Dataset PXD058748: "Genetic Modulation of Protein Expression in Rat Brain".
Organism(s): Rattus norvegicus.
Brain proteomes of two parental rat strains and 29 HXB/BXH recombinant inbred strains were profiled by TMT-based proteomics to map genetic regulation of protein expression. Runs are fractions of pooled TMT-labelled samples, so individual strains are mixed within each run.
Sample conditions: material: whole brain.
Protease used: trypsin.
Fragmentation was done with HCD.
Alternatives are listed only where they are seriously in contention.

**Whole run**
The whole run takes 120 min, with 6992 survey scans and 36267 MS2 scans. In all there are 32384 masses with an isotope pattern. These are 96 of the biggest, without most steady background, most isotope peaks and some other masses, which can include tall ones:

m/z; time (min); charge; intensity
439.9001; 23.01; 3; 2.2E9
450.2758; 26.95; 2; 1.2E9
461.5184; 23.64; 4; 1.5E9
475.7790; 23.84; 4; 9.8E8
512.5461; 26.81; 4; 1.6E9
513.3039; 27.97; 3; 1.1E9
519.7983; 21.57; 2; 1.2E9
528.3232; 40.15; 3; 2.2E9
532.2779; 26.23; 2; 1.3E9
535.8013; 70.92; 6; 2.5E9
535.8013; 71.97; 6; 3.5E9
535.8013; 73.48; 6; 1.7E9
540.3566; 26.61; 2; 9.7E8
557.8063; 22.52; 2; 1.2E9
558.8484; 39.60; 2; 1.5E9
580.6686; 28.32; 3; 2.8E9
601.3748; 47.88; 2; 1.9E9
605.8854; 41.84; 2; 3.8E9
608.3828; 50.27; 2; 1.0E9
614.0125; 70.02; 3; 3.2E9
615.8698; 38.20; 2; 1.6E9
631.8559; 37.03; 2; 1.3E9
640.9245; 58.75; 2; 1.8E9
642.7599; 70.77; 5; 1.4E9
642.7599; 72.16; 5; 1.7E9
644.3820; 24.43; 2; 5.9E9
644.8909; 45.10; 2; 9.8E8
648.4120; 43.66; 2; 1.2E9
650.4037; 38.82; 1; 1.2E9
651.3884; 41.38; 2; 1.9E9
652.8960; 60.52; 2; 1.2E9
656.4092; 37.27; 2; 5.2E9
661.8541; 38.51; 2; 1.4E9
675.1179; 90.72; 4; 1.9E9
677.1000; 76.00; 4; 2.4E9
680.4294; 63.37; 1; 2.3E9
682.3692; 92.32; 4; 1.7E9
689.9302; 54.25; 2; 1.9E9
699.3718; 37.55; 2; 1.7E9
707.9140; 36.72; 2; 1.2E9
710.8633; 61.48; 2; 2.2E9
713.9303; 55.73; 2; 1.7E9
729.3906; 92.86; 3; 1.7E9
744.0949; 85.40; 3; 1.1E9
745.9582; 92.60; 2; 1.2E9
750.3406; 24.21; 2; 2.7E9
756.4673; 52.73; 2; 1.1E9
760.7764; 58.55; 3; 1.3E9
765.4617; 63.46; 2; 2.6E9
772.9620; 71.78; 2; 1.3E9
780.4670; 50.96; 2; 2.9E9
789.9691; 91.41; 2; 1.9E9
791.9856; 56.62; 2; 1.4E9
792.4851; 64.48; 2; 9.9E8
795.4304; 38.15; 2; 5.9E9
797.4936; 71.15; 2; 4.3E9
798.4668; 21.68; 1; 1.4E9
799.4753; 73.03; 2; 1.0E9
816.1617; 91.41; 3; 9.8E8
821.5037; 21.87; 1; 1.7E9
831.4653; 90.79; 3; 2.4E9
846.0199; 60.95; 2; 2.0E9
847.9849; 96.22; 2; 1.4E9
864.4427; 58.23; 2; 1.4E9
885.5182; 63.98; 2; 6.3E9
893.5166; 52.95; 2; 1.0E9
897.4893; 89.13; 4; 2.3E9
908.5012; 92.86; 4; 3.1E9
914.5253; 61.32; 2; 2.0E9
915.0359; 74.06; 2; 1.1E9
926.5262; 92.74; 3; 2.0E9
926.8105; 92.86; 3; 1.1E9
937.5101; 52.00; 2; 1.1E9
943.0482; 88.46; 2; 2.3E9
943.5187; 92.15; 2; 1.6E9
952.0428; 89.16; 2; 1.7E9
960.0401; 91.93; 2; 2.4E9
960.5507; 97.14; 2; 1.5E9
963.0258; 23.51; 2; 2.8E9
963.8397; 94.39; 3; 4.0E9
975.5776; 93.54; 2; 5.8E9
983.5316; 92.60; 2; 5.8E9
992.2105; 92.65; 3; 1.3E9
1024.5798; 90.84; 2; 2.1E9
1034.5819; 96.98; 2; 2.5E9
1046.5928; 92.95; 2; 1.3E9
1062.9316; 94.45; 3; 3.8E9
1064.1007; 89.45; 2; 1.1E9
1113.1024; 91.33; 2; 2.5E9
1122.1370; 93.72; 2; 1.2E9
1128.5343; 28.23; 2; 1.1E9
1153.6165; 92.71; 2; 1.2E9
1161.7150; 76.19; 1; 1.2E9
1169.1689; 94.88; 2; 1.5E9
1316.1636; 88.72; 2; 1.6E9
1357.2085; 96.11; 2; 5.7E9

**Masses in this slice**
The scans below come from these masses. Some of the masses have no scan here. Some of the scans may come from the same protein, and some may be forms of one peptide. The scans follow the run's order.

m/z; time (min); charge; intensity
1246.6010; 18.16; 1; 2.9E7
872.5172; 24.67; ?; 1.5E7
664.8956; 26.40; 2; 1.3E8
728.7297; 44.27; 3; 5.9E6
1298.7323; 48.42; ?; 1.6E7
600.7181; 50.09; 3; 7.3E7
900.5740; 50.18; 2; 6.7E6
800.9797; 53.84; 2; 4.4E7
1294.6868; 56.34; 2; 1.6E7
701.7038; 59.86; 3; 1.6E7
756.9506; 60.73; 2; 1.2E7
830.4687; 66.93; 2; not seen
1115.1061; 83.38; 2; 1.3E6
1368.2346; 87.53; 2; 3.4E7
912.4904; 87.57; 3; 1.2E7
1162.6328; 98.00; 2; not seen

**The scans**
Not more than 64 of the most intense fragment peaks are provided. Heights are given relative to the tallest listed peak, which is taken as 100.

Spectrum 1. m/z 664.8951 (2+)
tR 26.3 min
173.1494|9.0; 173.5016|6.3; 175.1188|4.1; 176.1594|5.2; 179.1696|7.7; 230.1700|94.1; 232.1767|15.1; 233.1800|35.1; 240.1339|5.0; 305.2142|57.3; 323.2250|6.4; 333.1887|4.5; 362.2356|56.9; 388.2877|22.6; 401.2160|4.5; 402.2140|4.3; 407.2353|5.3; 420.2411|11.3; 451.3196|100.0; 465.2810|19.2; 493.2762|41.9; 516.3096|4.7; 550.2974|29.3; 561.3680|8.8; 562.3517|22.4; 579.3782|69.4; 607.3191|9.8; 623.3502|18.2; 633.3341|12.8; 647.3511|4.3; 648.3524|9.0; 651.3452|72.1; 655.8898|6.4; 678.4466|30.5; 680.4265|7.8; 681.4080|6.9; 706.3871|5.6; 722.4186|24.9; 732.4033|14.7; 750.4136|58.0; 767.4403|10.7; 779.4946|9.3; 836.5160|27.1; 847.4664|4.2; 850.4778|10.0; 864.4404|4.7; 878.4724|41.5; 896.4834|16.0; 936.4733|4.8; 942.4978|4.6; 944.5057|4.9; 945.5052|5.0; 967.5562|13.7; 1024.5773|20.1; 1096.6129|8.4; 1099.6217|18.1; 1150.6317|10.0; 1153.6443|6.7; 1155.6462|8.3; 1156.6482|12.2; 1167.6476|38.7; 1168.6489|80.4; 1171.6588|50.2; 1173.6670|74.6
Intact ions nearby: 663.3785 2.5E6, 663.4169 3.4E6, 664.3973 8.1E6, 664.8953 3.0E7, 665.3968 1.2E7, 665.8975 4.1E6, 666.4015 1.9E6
Shortlist: {"[TMTpro]-GMGTVQK[TMTpro]": "99%"}
Source protein: Large ribosomal subunit protein eL21 (Rpl21, P20280)
Labelled peaks:
305.2142  cleaved tag
362.2356  b1
451.3196  y1
465.2810  a2
493.2762  b2
550.2974  b3
561.3680  y2-18
562.3517  y2-17
579.3782  y2
623.3502  a4
633.3341  b4-18
651.3452  b4
655.8898  precursor-18(2+)
678.4466  y3
722.4186  a5
732.4033  b5-18
750.4136  b5
779.4946  y4
836.5160  y5
850.4778  a6
878.4724  b6
967.5562  y6

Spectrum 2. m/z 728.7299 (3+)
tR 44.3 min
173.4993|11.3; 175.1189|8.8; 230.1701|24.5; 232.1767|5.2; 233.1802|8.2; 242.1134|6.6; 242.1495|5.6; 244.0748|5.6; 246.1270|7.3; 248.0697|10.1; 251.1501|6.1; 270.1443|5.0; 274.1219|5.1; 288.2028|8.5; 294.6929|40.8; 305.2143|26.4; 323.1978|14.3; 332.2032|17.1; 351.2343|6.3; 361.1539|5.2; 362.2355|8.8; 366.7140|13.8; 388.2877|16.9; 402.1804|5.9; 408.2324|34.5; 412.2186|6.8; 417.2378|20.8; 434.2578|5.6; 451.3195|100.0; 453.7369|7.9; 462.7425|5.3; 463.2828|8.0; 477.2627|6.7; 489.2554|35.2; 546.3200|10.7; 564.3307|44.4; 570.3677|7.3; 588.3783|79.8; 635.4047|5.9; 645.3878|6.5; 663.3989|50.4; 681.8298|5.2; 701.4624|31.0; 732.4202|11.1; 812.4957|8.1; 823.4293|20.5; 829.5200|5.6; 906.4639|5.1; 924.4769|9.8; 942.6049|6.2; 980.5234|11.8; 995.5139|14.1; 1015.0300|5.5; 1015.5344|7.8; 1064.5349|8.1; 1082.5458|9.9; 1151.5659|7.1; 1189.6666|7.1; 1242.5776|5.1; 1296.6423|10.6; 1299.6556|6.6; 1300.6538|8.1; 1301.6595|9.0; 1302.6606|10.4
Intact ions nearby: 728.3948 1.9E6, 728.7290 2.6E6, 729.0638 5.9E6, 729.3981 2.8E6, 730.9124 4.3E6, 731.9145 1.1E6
Shortlist: {"[TMTpro]-GTTVC[Carbamidomethyl]TASC[Carbamidomethyl]LQLHK[TMTpro]": "99%"}
Source protein: Disco-interacting protein 2 homolog B (Dip2b, A0ABK0M0J6)
Labelled peaks:
242.1495  internal LQ
246.1270  internal C[Carbamidomethyl]L-28
248.0697  internal SC[Carbamidomethyl]
251.1501  internal LH
274.1219  internal C[Carbamidomethyl]L
294.6929  y2(2+)
305.2143  cleaved tag
351.2343  y3(2+)
361.1539  internal TVC[Carbamidomethyl]
362.2355  b1
402.1804  internal C[Carbamidomethyl]LQ
451.3195  y1
463.2828  b2
546.3200  b3-18
564.3307  b3
570.3677  y2-18
588.3783  y2
635.4047  a4
645.3878  b4-18
663.3989  b4
701.4624  y3
812.4957  y4-17
823.4293  b5
829.5200  y4
906.4639  b6-18
924.4769  b6
942.6049  y5
995.5139  b7
1064.5349  b8-18
1082.5458  b8
1189.6666  y7
1242.5776  b9

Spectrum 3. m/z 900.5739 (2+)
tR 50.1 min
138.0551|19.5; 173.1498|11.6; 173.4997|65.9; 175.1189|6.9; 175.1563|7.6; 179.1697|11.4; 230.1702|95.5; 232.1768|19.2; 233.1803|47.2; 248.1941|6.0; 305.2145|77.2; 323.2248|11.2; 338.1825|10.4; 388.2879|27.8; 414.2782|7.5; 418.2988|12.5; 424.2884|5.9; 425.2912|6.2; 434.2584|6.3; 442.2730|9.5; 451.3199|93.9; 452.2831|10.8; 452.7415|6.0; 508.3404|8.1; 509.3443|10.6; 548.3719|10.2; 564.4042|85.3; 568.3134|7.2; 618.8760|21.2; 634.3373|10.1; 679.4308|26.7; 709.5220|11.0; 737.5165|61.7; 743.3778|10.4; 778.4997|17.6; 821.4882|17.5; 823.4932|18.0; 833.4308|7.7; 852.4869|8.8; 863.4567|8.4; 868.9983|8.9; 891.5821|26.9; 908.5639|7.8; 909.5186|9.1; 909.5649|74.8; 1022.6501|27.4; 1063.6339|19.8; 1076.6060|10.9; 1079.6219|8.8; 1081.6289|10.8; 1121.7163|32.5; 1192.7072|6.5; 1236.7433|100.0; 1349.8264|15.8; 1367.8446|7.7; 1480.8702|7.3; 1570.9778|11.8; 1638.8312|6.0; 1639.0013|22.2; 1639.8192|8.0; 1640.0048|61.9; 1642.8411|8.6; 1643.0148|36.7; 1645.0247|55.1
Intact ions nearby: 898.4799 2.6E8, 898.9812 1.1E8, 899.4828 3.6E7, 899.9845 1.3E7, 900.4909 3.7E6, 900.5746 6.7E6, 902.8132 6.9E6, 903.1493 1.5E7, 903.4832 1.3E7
Shortlist: {"[TMTpro]-K[TMTpro]GDIVDIK[TMTpro]": "99%"}
Source protein: Large ribosomal subunit protein eL21 (Rpl21, P20280)
Labelled peaks:
305.2145  cleaved tag
451.3199  y1
564.4042  y2
618.8760  b6(2+)
679.4308  y3
709.5220  a1
737.5165  b1
778.4997  y4
891.5821  y5
909.5649  b3
1022.6501  b4
1063.6339  y7
1121.7163  b5
1236.7433  b6
1349.8264  b7

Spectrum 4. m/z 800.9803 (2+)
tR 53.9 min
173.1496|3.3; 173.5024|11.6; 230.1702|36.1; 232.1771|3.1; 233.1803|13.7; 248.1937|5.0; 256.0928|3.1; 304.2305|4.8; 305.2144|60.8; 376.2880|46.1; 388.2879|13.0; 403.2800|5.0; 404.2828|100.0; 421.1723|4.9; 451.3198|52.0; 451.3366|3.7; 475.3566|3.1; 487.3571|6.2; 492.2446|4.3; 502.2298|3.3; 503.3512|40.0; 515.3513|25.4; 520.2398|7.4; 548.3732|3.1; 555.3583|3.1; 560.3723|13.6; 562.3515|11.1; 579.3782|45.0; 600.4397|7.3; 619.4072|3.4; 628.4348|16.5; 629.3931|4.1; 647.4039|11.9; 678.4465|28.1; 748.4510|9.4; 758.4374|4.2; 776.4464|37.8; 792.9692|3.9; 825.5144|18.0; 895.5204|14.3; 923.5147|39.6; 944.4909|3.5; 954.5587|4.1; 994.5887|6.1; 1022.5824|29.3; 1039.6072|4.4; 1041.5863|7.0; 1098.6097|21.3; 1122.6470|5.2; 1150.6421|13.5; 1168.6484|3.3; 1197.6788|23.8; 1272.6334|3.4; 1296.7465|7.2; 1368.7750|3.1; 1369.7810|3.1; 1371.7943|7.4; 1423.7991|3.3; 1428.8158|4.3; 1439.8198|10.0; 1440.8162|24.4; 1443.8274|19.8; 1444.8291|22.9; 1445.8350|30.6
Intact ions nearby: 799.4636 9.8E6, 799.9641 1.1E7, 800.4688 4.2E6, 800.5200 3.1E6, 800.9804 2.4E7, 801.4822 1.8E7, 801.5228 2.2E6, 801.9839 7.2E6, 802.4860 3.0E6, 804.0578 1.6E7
Shortlist: {"[TMTpro]-VVGSEFVQK[TMTpro]": "99%"}
Source protein: 26S proteasome regulatory subunit 6B (Psmc4, Q63570)
Labelled peaks:
305.2144  cleaved tag
376.2880  a1
404.2828  b1
421.1723  internal GSEF
451.3198  y1
475.3566  a2
503.3512  b2
560.3723  b3
562.3515  y2-17
579.3782  y2
619.4072  a4
629.3931  b4-18
647.4039  b4
678.4465  y3
748.4510  a5
758.4374  b5-18
776.4464  b5
825.5144  y4
895.5204  a6
923.5147  b6
954.5587  y5
994.5887  a7
1022.5824  b7
1041.5863  y6
1098.6097  y7
1122.6470  a8
1150.6421  b8
1197.6788  y8

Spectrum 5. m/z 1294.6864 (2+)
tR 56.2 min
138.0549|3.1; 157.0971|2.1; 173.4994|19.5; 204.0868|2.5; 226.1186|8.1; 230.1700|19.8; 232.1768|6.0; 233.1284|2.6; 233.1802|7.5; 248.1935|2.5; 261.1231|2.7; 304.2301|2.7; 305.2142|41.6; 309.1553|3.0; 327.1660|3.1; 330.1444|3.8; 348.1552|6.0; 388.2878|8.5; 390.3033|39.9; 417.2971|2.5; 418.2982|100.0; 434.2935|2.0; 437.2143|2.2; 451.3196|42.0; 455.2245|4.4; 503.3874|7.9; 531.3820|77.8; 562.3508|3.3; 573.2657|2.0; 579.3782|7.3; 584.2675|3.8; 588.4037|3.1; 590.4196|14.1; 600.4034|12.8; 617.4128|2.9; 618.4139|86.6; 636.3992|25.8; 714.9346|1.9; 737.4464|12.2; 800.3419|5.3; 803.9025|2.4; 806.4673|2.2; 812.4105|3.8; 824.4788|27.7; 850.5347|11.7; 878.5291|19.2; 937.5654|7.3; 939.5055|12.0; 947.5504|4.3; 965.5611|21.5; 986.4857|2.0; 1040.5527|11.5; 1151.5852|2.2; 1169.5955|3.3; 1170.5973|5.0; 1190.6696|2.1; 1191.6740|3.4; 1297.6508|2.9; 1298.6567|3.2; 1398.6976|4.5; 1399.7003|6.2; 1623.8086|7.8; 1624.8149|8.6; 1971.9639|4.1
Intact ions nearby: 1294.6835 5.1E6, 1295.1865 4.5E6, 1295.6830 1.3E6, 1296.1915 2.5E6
Shortlist: {"[TMTpro]-LLSPYSPQTQETDSTGQK[TMTpro]": "99%"}
Source protein: Disco-interacting protein 2 homolog B (Dip2b, A0ABK0M0J6)
Labelled peaks:
226.1186  internal PQ
233.1284  internal PY-28
261.1231  internal PY
305.2142  cleaved tag
309.1553  internal PQT-18
327.1660  internal PQT
330.1444  internal SPY-18
348.1552  internal SPY
390.3033  a1
418.2982  b1
434.2935  y1-17
451.3196  y1
455.2245  internal PQTQ
503.3874  a2
531.3820  b2
562.3508  y2-17
573.2657  internal PYSPQ
579.3782  y2
584.2675  internal PQTQE
590.4196  a3
600.4034  b3-18
618.4139  b3
636.3992  y3
737.4464  y4
803.9025  y12-17(2+)
806.4673  y5-18
812.4105  y12(2+)
824.4788  y5
850.5347  a5
878.5291  b5
937.5654  a6
939.5055  y6
947.5504  b6-18
965.5611  b6
1040.5527  y7
1151.5852  y8-18
1169.5955  y8
1190.6696  b8
1297.6508  y9
1298.6567  y9 M+1
1398.6976  y10
1399.7003  y10 M+1
1623.8086  y12
1624.8149  y12 M+1

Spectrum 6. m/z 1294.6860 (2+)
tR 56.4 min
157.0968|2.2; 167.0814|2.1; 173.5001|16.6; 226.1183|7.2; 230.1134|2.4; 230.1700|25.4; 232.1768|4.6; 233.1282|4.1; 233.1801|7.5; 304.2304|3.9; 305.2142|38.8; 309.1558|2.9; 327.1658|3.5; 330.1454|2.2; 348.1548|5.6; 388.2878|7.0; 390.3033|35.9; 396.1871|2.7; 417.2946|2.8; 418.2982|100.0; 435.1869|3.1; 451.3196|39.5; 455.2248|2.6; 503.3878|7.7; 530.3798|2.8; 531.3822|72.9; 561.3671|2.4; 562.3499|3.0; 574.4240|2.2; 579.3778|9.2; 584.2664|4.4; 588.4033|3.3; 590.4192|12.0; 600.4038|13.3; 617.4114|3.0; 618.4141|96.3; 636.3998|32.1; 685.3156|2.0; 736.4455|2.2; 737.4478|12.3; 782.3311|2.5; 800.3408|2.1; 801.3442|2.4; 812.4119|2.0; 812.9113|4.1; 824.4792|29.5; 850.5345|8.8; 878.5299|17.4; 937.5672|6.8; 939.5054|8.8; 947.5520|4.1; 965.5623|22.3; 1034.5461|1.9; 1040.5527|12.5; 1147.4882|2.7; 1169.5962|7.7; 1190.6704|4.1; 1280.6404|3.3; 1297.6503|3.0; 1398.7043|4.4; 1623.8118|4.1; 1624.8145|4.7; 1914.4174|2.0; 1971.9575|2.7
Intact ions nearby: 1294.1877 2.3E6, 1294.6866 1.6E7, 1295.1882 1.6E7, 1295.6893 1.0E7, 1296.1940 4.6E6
The same precursor as scan 5 and at about the same time. Recurring here: scan 5's y5, y6, y7, y8, y9, y10, y12 and y12(2+).
Shortlist: {"[TMTpro]-LLSPYSPQTQETDSTGQK[TMTpro]": "99%"}
Source protein: Disco-interacting protein 2 homolog B (Dip2b, A0ABK0M0J6)
Labelled peaks:
226.1183  internal PQ
230.1134  internal QT
305.2142  cleaved tag
309.1558  internal PQT-18
327.1658  internal PQT
330.1454  internal SPY-18
348.1548  internal SPY
390.3033  a1
418.2982  b1
435.1869  internal SPYS
451.3196  y1
455.2248  internal PQTQ
503.3878  a2
531.3822  b2
561.3671  y2-18
562.3499  y2-17
579.3778  y2
584.2664  internal PQTQE
590.4192  a3
600.4038  b3-18
618.4141  b3
636.3998  y3
685.3156  internal PQTQET
737.4478  y4
812.4119  y12(2+)
824.4792  y5
850.5345  a5
878.5299  b5
937.5672  a6
939.5054  y6
947.5520  b6-18
965.5623  b6
1040.5527  y7
1169.5962  y8
1190.6704  b8
1297.6503  y9
1398.7043  y10
1623.8118  y12
1624.8145  y12 M+1

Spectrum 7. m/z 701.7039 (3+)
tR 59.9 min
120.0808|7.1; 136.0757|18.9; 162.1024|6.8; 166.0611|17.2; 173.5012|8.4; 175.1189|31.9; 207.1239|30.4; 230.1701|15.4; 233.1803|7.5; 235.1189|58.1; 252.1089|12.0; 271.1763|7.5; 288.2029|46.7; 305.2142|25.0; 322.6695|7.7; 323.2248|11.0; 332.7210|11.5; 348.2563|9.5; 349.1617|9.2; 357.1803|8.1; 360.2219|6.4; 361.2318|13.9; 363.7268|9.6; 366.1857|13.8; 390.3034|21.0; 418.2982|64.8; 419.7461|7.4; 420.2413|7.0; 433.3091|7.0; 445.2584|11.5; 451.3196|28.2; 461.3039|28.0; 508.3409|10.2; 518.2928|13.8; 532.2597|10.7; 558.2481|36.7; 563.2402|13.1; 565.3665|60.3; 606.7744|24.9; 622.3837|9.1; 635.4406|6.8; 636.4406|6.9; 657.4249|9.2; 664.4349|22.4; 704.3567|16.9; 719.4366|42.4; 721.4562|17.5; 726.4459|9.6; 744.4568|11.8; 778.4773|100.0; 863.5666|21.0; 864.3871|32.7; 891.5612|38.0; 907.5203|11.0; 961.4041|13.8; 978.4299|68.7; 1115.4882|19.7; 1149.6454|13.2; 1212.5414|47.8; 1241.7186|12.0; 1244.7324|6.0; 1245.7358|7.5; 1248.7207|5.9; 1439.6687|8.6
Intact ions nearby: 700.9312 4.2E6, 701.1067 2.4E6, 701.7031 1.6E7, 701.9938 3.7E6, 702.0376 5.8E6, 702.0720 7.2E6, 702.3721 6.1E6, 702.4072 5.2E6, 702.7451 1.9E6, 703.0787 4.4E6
Shortlist: {"[TMTpro]-IFVGGIPHNC[Carbamidomethyl]GETELR": "99%"}
Source protein: DAZ associated protein 1 (Dazap1, A0A8I6ANV1)
Labelled peaks:
120.0808  immonium F
175.1189  y1
207.1239  internal PH-28
235.1189  internal PH
252.1089  internal HN
271.1763  y2-17
288.2029  y2
305.2142  cleaved tag
349.1617  internal PHN
390.3034  a1
418.2982  b1
518.2928  y4
558.2481  y9(2+)
565.3665  b2
606.7744  y10(2+)
636.4406  a3
664.4349  b3
704.3567  y6
721.4562  b4
778.4773  b5
863.5666  a6
864.3871  y7
891.5612  b6
961.4041  y8-17
978.4299  y8
1115.4882  y9
1212.5414  y10
1439.6687  y13

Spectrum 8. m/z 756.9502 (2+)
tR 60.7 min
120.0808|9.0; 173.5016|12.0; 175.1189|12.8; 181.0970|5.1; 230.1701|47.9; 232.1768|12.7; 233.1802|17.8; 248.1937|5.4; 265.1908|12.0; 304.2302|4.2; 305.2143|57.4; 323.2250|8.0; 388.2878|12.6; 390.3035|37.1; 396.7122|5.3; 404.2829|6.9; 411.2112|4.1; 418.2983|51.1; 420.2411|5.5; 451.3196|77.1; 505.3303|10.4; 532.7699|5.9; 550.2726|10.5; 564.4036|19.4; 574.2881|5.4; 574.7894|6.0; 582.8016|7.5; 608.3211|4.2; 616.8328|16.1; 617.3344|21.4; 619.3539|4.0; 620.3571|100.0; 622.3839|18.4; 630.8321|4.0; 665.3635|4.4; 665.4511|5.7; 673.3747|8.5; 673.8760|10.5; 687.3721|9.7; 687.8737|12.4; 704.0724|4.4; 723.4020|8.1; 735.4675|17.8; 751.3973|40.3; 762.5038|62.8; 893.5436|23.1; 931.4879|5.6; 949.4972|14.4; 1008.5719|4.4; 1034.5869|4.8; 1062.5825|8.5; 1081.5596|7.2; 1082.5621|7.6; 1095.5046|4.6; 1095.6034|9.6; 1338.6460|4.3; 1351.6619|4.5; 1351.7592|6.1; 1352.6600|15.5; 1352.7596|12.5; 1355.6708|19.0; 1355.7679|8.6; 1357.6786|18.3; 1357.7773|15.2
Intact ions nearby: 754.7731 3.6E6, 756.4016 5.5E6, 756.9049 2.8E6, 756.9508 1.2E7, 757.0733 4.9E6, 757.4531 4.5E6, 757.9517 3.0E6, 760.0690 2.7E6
Shortlist: {"[TMTpro]-ISDMPTIK[TMTpro]": "99%"}
Source protein: Glutathione S-transferase A6 (Gsta6, Q6AXY0)
Labelled peaks:
305.2143  cleaved tag
390.3035  a1
418.2983  b1
451.3196  y1
505.3303  b2
564.4036  y2
620.3571  b3
665.4511  y3
723.4020  a4
751.3973  b4
762.5038  y4
893.5436  y5
931.4879  b6-18
949.4972  b6
1008.5719  y6
1034.5869  a7
1062.5825  b7
1095.6034  y7

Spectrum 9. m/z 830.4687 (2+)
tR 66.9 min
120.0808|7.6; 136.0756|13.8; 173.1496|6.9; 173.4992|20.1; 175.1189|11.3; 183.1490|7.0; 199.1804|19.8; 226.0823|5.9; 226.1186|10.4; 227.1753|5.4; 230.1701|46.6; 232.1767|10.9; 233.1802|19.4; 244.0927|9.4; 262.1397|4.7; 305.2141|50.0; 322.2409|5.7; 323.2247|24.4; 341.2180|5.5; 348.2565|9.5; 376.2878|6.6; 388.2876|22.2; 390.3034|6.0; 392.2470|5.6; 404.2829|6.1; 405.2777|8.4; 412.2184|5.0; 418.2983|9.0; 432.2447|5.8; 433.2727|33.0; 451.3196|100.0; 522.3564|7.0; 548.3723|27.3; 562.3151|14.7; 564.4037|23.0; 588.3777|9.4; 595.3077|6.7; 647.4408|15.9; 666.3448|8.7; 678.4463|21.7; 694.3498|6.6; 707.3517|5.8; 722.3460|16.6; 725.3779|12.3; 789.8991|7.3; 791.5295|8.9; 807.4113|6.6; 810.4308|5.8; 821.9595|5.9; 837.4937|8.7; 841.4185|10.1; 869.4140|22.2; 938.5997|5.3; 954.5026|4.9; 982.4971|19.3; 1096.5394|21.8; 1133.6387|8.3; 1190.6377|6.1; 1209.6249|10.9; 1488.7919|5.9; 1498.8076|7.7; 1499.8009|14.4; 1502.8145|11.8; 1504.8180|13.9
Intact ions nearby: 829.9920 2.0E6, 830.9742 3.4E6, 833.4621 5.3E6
Shortlist: {"[TMTpro]-QEC[Carbamidomethyl]FLNLK[TMTpro]": "99%"}
Source protein: Vacuolar protein sorting 13 homolog D (Vps13d, A0A8I6GHP9)
Labelled peaks:
120.0808  immonium F
305.2141  cleaved tag
341.2180  internal LNL
405.2777  a1
433.2727  b1
451.3196  y1
562.3151  b2
564.4037  y2
678.4463  y3
694.3498  a3
722.3460  b3
791.5295  y4
821.9595  precursor-17(2+)
841.4185  a4
869.4140  b4
938.5997  y5
954.5026  a5
982.4971  b5
1096.5394  b6
1209.6249  b7

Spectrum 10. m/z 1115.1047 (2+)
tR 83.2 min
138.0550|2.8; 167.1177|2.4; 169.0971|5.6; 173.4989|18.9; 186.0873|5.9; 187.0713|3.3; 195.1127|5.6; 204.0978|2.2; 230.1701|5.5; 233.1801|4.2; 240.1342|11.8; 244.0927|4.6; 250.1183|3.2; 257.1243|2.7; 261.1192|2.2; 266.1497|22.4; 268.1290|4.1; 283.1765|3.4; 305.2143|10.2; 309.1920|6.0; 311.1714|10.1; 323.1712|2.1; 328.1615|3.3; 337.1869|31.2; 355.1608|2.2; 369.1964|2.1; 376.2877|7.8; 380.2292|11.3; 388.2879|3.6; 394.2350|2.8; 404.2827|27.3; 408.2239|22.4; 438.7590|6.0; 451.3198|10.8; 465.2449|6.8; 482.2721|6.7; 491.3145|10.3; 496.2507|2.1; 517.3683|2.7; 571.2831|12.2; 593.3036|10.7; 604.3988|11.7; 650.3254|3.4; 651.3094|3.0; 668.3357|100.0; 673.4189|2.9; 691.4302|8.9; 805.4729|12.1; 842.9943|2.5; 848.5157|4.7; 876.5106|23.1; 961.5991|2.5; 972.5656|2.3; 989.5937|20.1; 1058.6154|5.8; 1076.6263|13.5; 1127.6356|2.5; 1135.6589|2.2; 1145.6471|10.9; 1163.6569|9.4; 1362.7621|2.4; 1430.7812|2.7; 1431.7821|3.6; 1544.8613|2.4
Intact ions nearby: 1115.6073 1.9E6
Shortlist: {"[TMTpro]-VSLSNALSSPTSLPPAAAGQG": "99%"}
Source protein: Isoform WA of Plasma membrane calcium-transporting ATPase 2 (Atp2b2, P11506-2) (or a close relative)
Labelled peaks:
167.1177  internal PP-28
169.0971  internal PA
186.0873  y2-18
187.0713  y2-17
195.1127  internal PP
204.0978  y2
240.1342  internal PAA
244.0927  y3-17
257.1243  internal AGQ
261.1192  y3
266.1497  internal PPA
305.2143  cleaved tag
311.1714  internal PAAA
328.1615  internal AAGQ
337.1869  internal PPAA
376.2877  a1
404.2827  b1
408.2239  internal PPAAA
465.2449  internal PPAAAG
491.3145  b2
496.2507  internal PAAAGQ
571.2831  y7
604.3988  b3
651.3094  y8-17
668.3357  y8
673.4189  b4-18
691.4302  b4
805.4729  b5
848.5157  a6
876.5106  b6
961.5991  a7
972.5656  b7-17
989.5937  b7
1058.6154  b8-18
1076.6263  b8
1135.6589  a9
1145.6471  b9-18
1163.6569  b9
1430.7812  b12-18
1431.7821  b12-18 M+1
1544.8613  b13-17

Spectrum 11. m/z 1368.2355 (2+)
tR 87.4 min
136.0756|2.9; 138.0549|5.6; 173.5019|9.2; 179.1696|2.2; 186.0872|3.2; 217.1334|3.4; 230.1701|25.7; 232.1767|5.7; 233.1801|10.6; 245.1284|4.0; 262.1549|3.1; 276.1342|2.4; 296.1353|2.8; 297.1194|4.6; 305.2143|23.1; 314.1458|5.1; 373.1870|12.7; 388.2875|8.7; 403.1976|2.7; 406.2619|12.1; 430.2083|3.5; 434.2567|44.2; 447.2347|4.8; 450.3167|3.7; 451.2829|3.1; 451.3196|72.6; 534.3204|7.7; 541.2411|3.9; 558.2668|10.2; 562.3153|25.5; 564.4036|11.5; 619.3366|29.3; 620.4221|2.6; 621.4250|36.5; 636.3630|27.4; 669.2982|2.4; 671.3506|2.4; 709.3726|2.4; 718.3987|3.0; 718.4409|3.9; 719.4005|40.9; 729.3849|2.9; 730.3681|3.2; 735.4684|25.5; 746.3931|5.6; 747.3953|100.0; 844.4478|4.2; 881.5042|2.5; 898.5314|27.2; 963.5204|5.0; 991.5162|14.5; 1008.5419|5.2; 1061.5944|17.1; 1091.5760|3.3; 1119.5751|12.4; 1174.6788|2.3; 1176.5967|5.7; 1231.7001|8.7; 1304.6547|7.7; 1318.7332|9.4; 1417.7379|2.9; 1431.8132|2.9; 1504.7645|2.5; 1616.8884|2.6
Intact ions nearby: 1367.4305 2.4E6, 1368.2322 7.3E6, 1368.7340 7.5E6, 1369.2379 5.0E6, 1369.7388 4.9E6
Shortlist: {"[TMTpro]-EQGQPFQGQLSGLYYNGLK[TMTpro]": "99%"}
Source protein: Neurexin-1 (Nrxn1, Q63372)
Labelled peaks:
136.0756  immonium Y
186.0872  internal QG
217.1334  internal PF-28
245.1284  internal PF
276.1342  internal FQ
305.2143  cleaved tag
314.1458  internal QGQ
373.1870  internal QPF
406.2619  a1
430.2083  internal GQPF
434.2567  b1
451.3196  y1
534.3204  a2
558.2668  internal PFQGQ
562.3153  b2
564.4036  y2
619.3366  b3
621.4250  y3
671.3506  internal PFQGQL
718.4409  y4-17
719.4005  a4
729.3849  b4-18
730.3681  b4-17
735.4684  y4
747.3953  b4
844.4478  b5
881.5042  y5-17
898.5314  y5
963.5204  a6
991.5162  b6
1061.5944  y6
1091.5760  a7
1119.5751  b7
1174.6788  y7
1176.5967  b8
1231.7001  y8
1304.6547  b9
1318.7332  y9
1417.7379  b10
1431.8132  y10
1504.7645  b11
1616.8884  y12

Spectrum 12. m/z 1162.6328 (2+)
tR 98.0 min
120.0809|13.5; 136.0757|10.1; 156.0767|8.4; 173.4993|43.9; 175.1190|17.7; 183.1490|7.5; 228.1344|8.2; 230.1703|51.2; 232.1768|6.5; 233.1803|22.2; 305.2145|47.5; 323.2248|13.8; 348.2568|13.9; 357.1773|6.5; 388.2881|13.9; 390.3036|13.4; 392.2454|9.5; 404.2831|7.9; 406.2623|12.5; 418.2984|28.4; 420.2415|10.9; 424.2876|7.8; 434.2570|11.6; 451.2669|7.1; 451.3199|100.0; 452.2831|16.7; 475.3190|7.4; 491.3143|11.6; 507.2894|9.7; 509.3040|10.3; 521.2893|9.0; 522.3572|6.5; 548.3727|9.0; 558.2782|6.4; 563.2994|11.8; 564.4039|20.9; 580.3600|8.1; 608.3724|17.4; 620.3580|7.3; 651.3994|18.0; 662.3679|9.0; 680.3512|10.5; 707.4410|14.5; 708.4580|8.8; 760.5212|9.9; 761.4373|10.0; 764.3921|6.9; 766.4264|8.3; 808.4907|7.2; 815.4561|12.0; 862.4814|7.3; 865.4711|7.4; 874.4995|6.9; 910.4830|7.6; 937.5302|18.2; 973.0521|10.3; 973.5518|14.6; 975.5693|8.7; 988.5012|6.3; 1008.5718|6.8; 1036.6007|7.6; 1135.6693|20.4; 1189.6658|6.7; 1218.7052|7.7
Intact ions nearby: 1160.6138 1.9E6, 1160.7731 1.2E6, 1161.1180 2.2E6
Shortlist: {"[TMTpro]-FGVVTEVVM[Oxidation]IYDAEK[TMTpro]": "99%"}
Source protein: DAZ associated protein 1 (Dazap1, A0A8I6ANV1)
Labelled peaks:
120.0809  immonium F
136.0757  immonium Y
305.2145  cleaved tag
424.2876  a1
451.3199  y1
452.2831  b1
509.3040  b2
580.3600  y2
608.3724  b3
651.3994  y3
707.4410  b4
766.4264  y4
808.4907  b5
937.5302  b6
1036.6007  b7
1135.6693  b8
1218.7052  b9-64

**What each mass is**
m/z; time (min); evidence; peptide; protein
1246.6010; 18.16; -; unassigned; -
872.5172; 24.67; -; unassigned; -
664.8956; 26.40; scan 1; [TMTpro]-GMGTVQK[TMTpro]; Rpl21
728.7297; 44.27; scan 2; [TMTpro]-GTTVC[Carbamidomethyl]TASC[Carbamidomethyl]LQLHK[TMTpro]; Dip2b
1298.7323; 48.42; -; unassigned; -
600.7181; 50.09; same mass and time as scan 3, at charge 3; [TMTpro]-K[TMTpro]GDIVDIK[TMTpro]; Rpl21
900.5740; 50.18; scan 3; [TMTpro]-K[TMTpro]GDIVDIK[TMTpro]; Rpl21
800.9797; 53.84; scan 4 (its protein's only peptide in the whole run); [TMTpro]-VVGSEFVQK[TMTpro]; Psmc4 (rests on one peptide)
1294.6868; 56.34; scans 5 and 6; [TMTpro]-LLSPYSPQTQETDSTGQK[TMTpro]; Dip2b
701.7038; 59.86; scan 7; [TMTpro]-IFVGGIPHNC[Carbamidomethyl]GETELR; Dazap1
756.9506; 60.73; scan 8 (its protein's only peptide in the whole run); [TMTpro]-ISDMPTIK[TMTpro]; Gsta6 (rests on one peptide)
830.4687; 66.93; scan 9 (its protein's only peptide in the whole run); [TMTpro]-QEC[Carbamidomethyl]FLNLK[TMTpro]; Vps13d (rests on one peptide)
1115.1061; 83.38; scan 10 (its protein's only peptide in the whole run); [TMTpro]-VSLSNALSSPTSLPPAAAGQG; Atp2b2 (or a close relative) (rests on one peptide)
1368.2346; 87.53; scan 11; [TMTpro]-EQGQPFQGQLSGLYYNGLK[TMTpro]; Nrxn1
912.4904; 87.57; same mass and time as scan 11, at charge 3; [TMTpro]-EQGQPFQGQLSGLYYNGLK[TMTpro]; Nrxn1
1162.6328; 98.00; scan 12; [TMTpro]-FGVVTEVVM[Oxidation]IYDAEK[TMTpro]; Dazap1

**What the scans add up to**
- Scans 1 and 3: 2 peptides of Large ribosomal subunit protein eL21 (Rpl21, P20280). These scans cover residues 36-50 of its 160 residues.
- Scans 2, 5 and 6: 2 peptides of Disco-interacting protein 2 homolog B (Dip2b, A0ABK0M0J6). These scans cover residues 48-65 and 1057-1070 of its 1618 residues.
- Scans 7 and 12: 2 peptides of DAZ associated protein 1 (Dazap1, A0A8I6ANV1). These scans cover residues 145-160 and 166-180 of its 436 residues.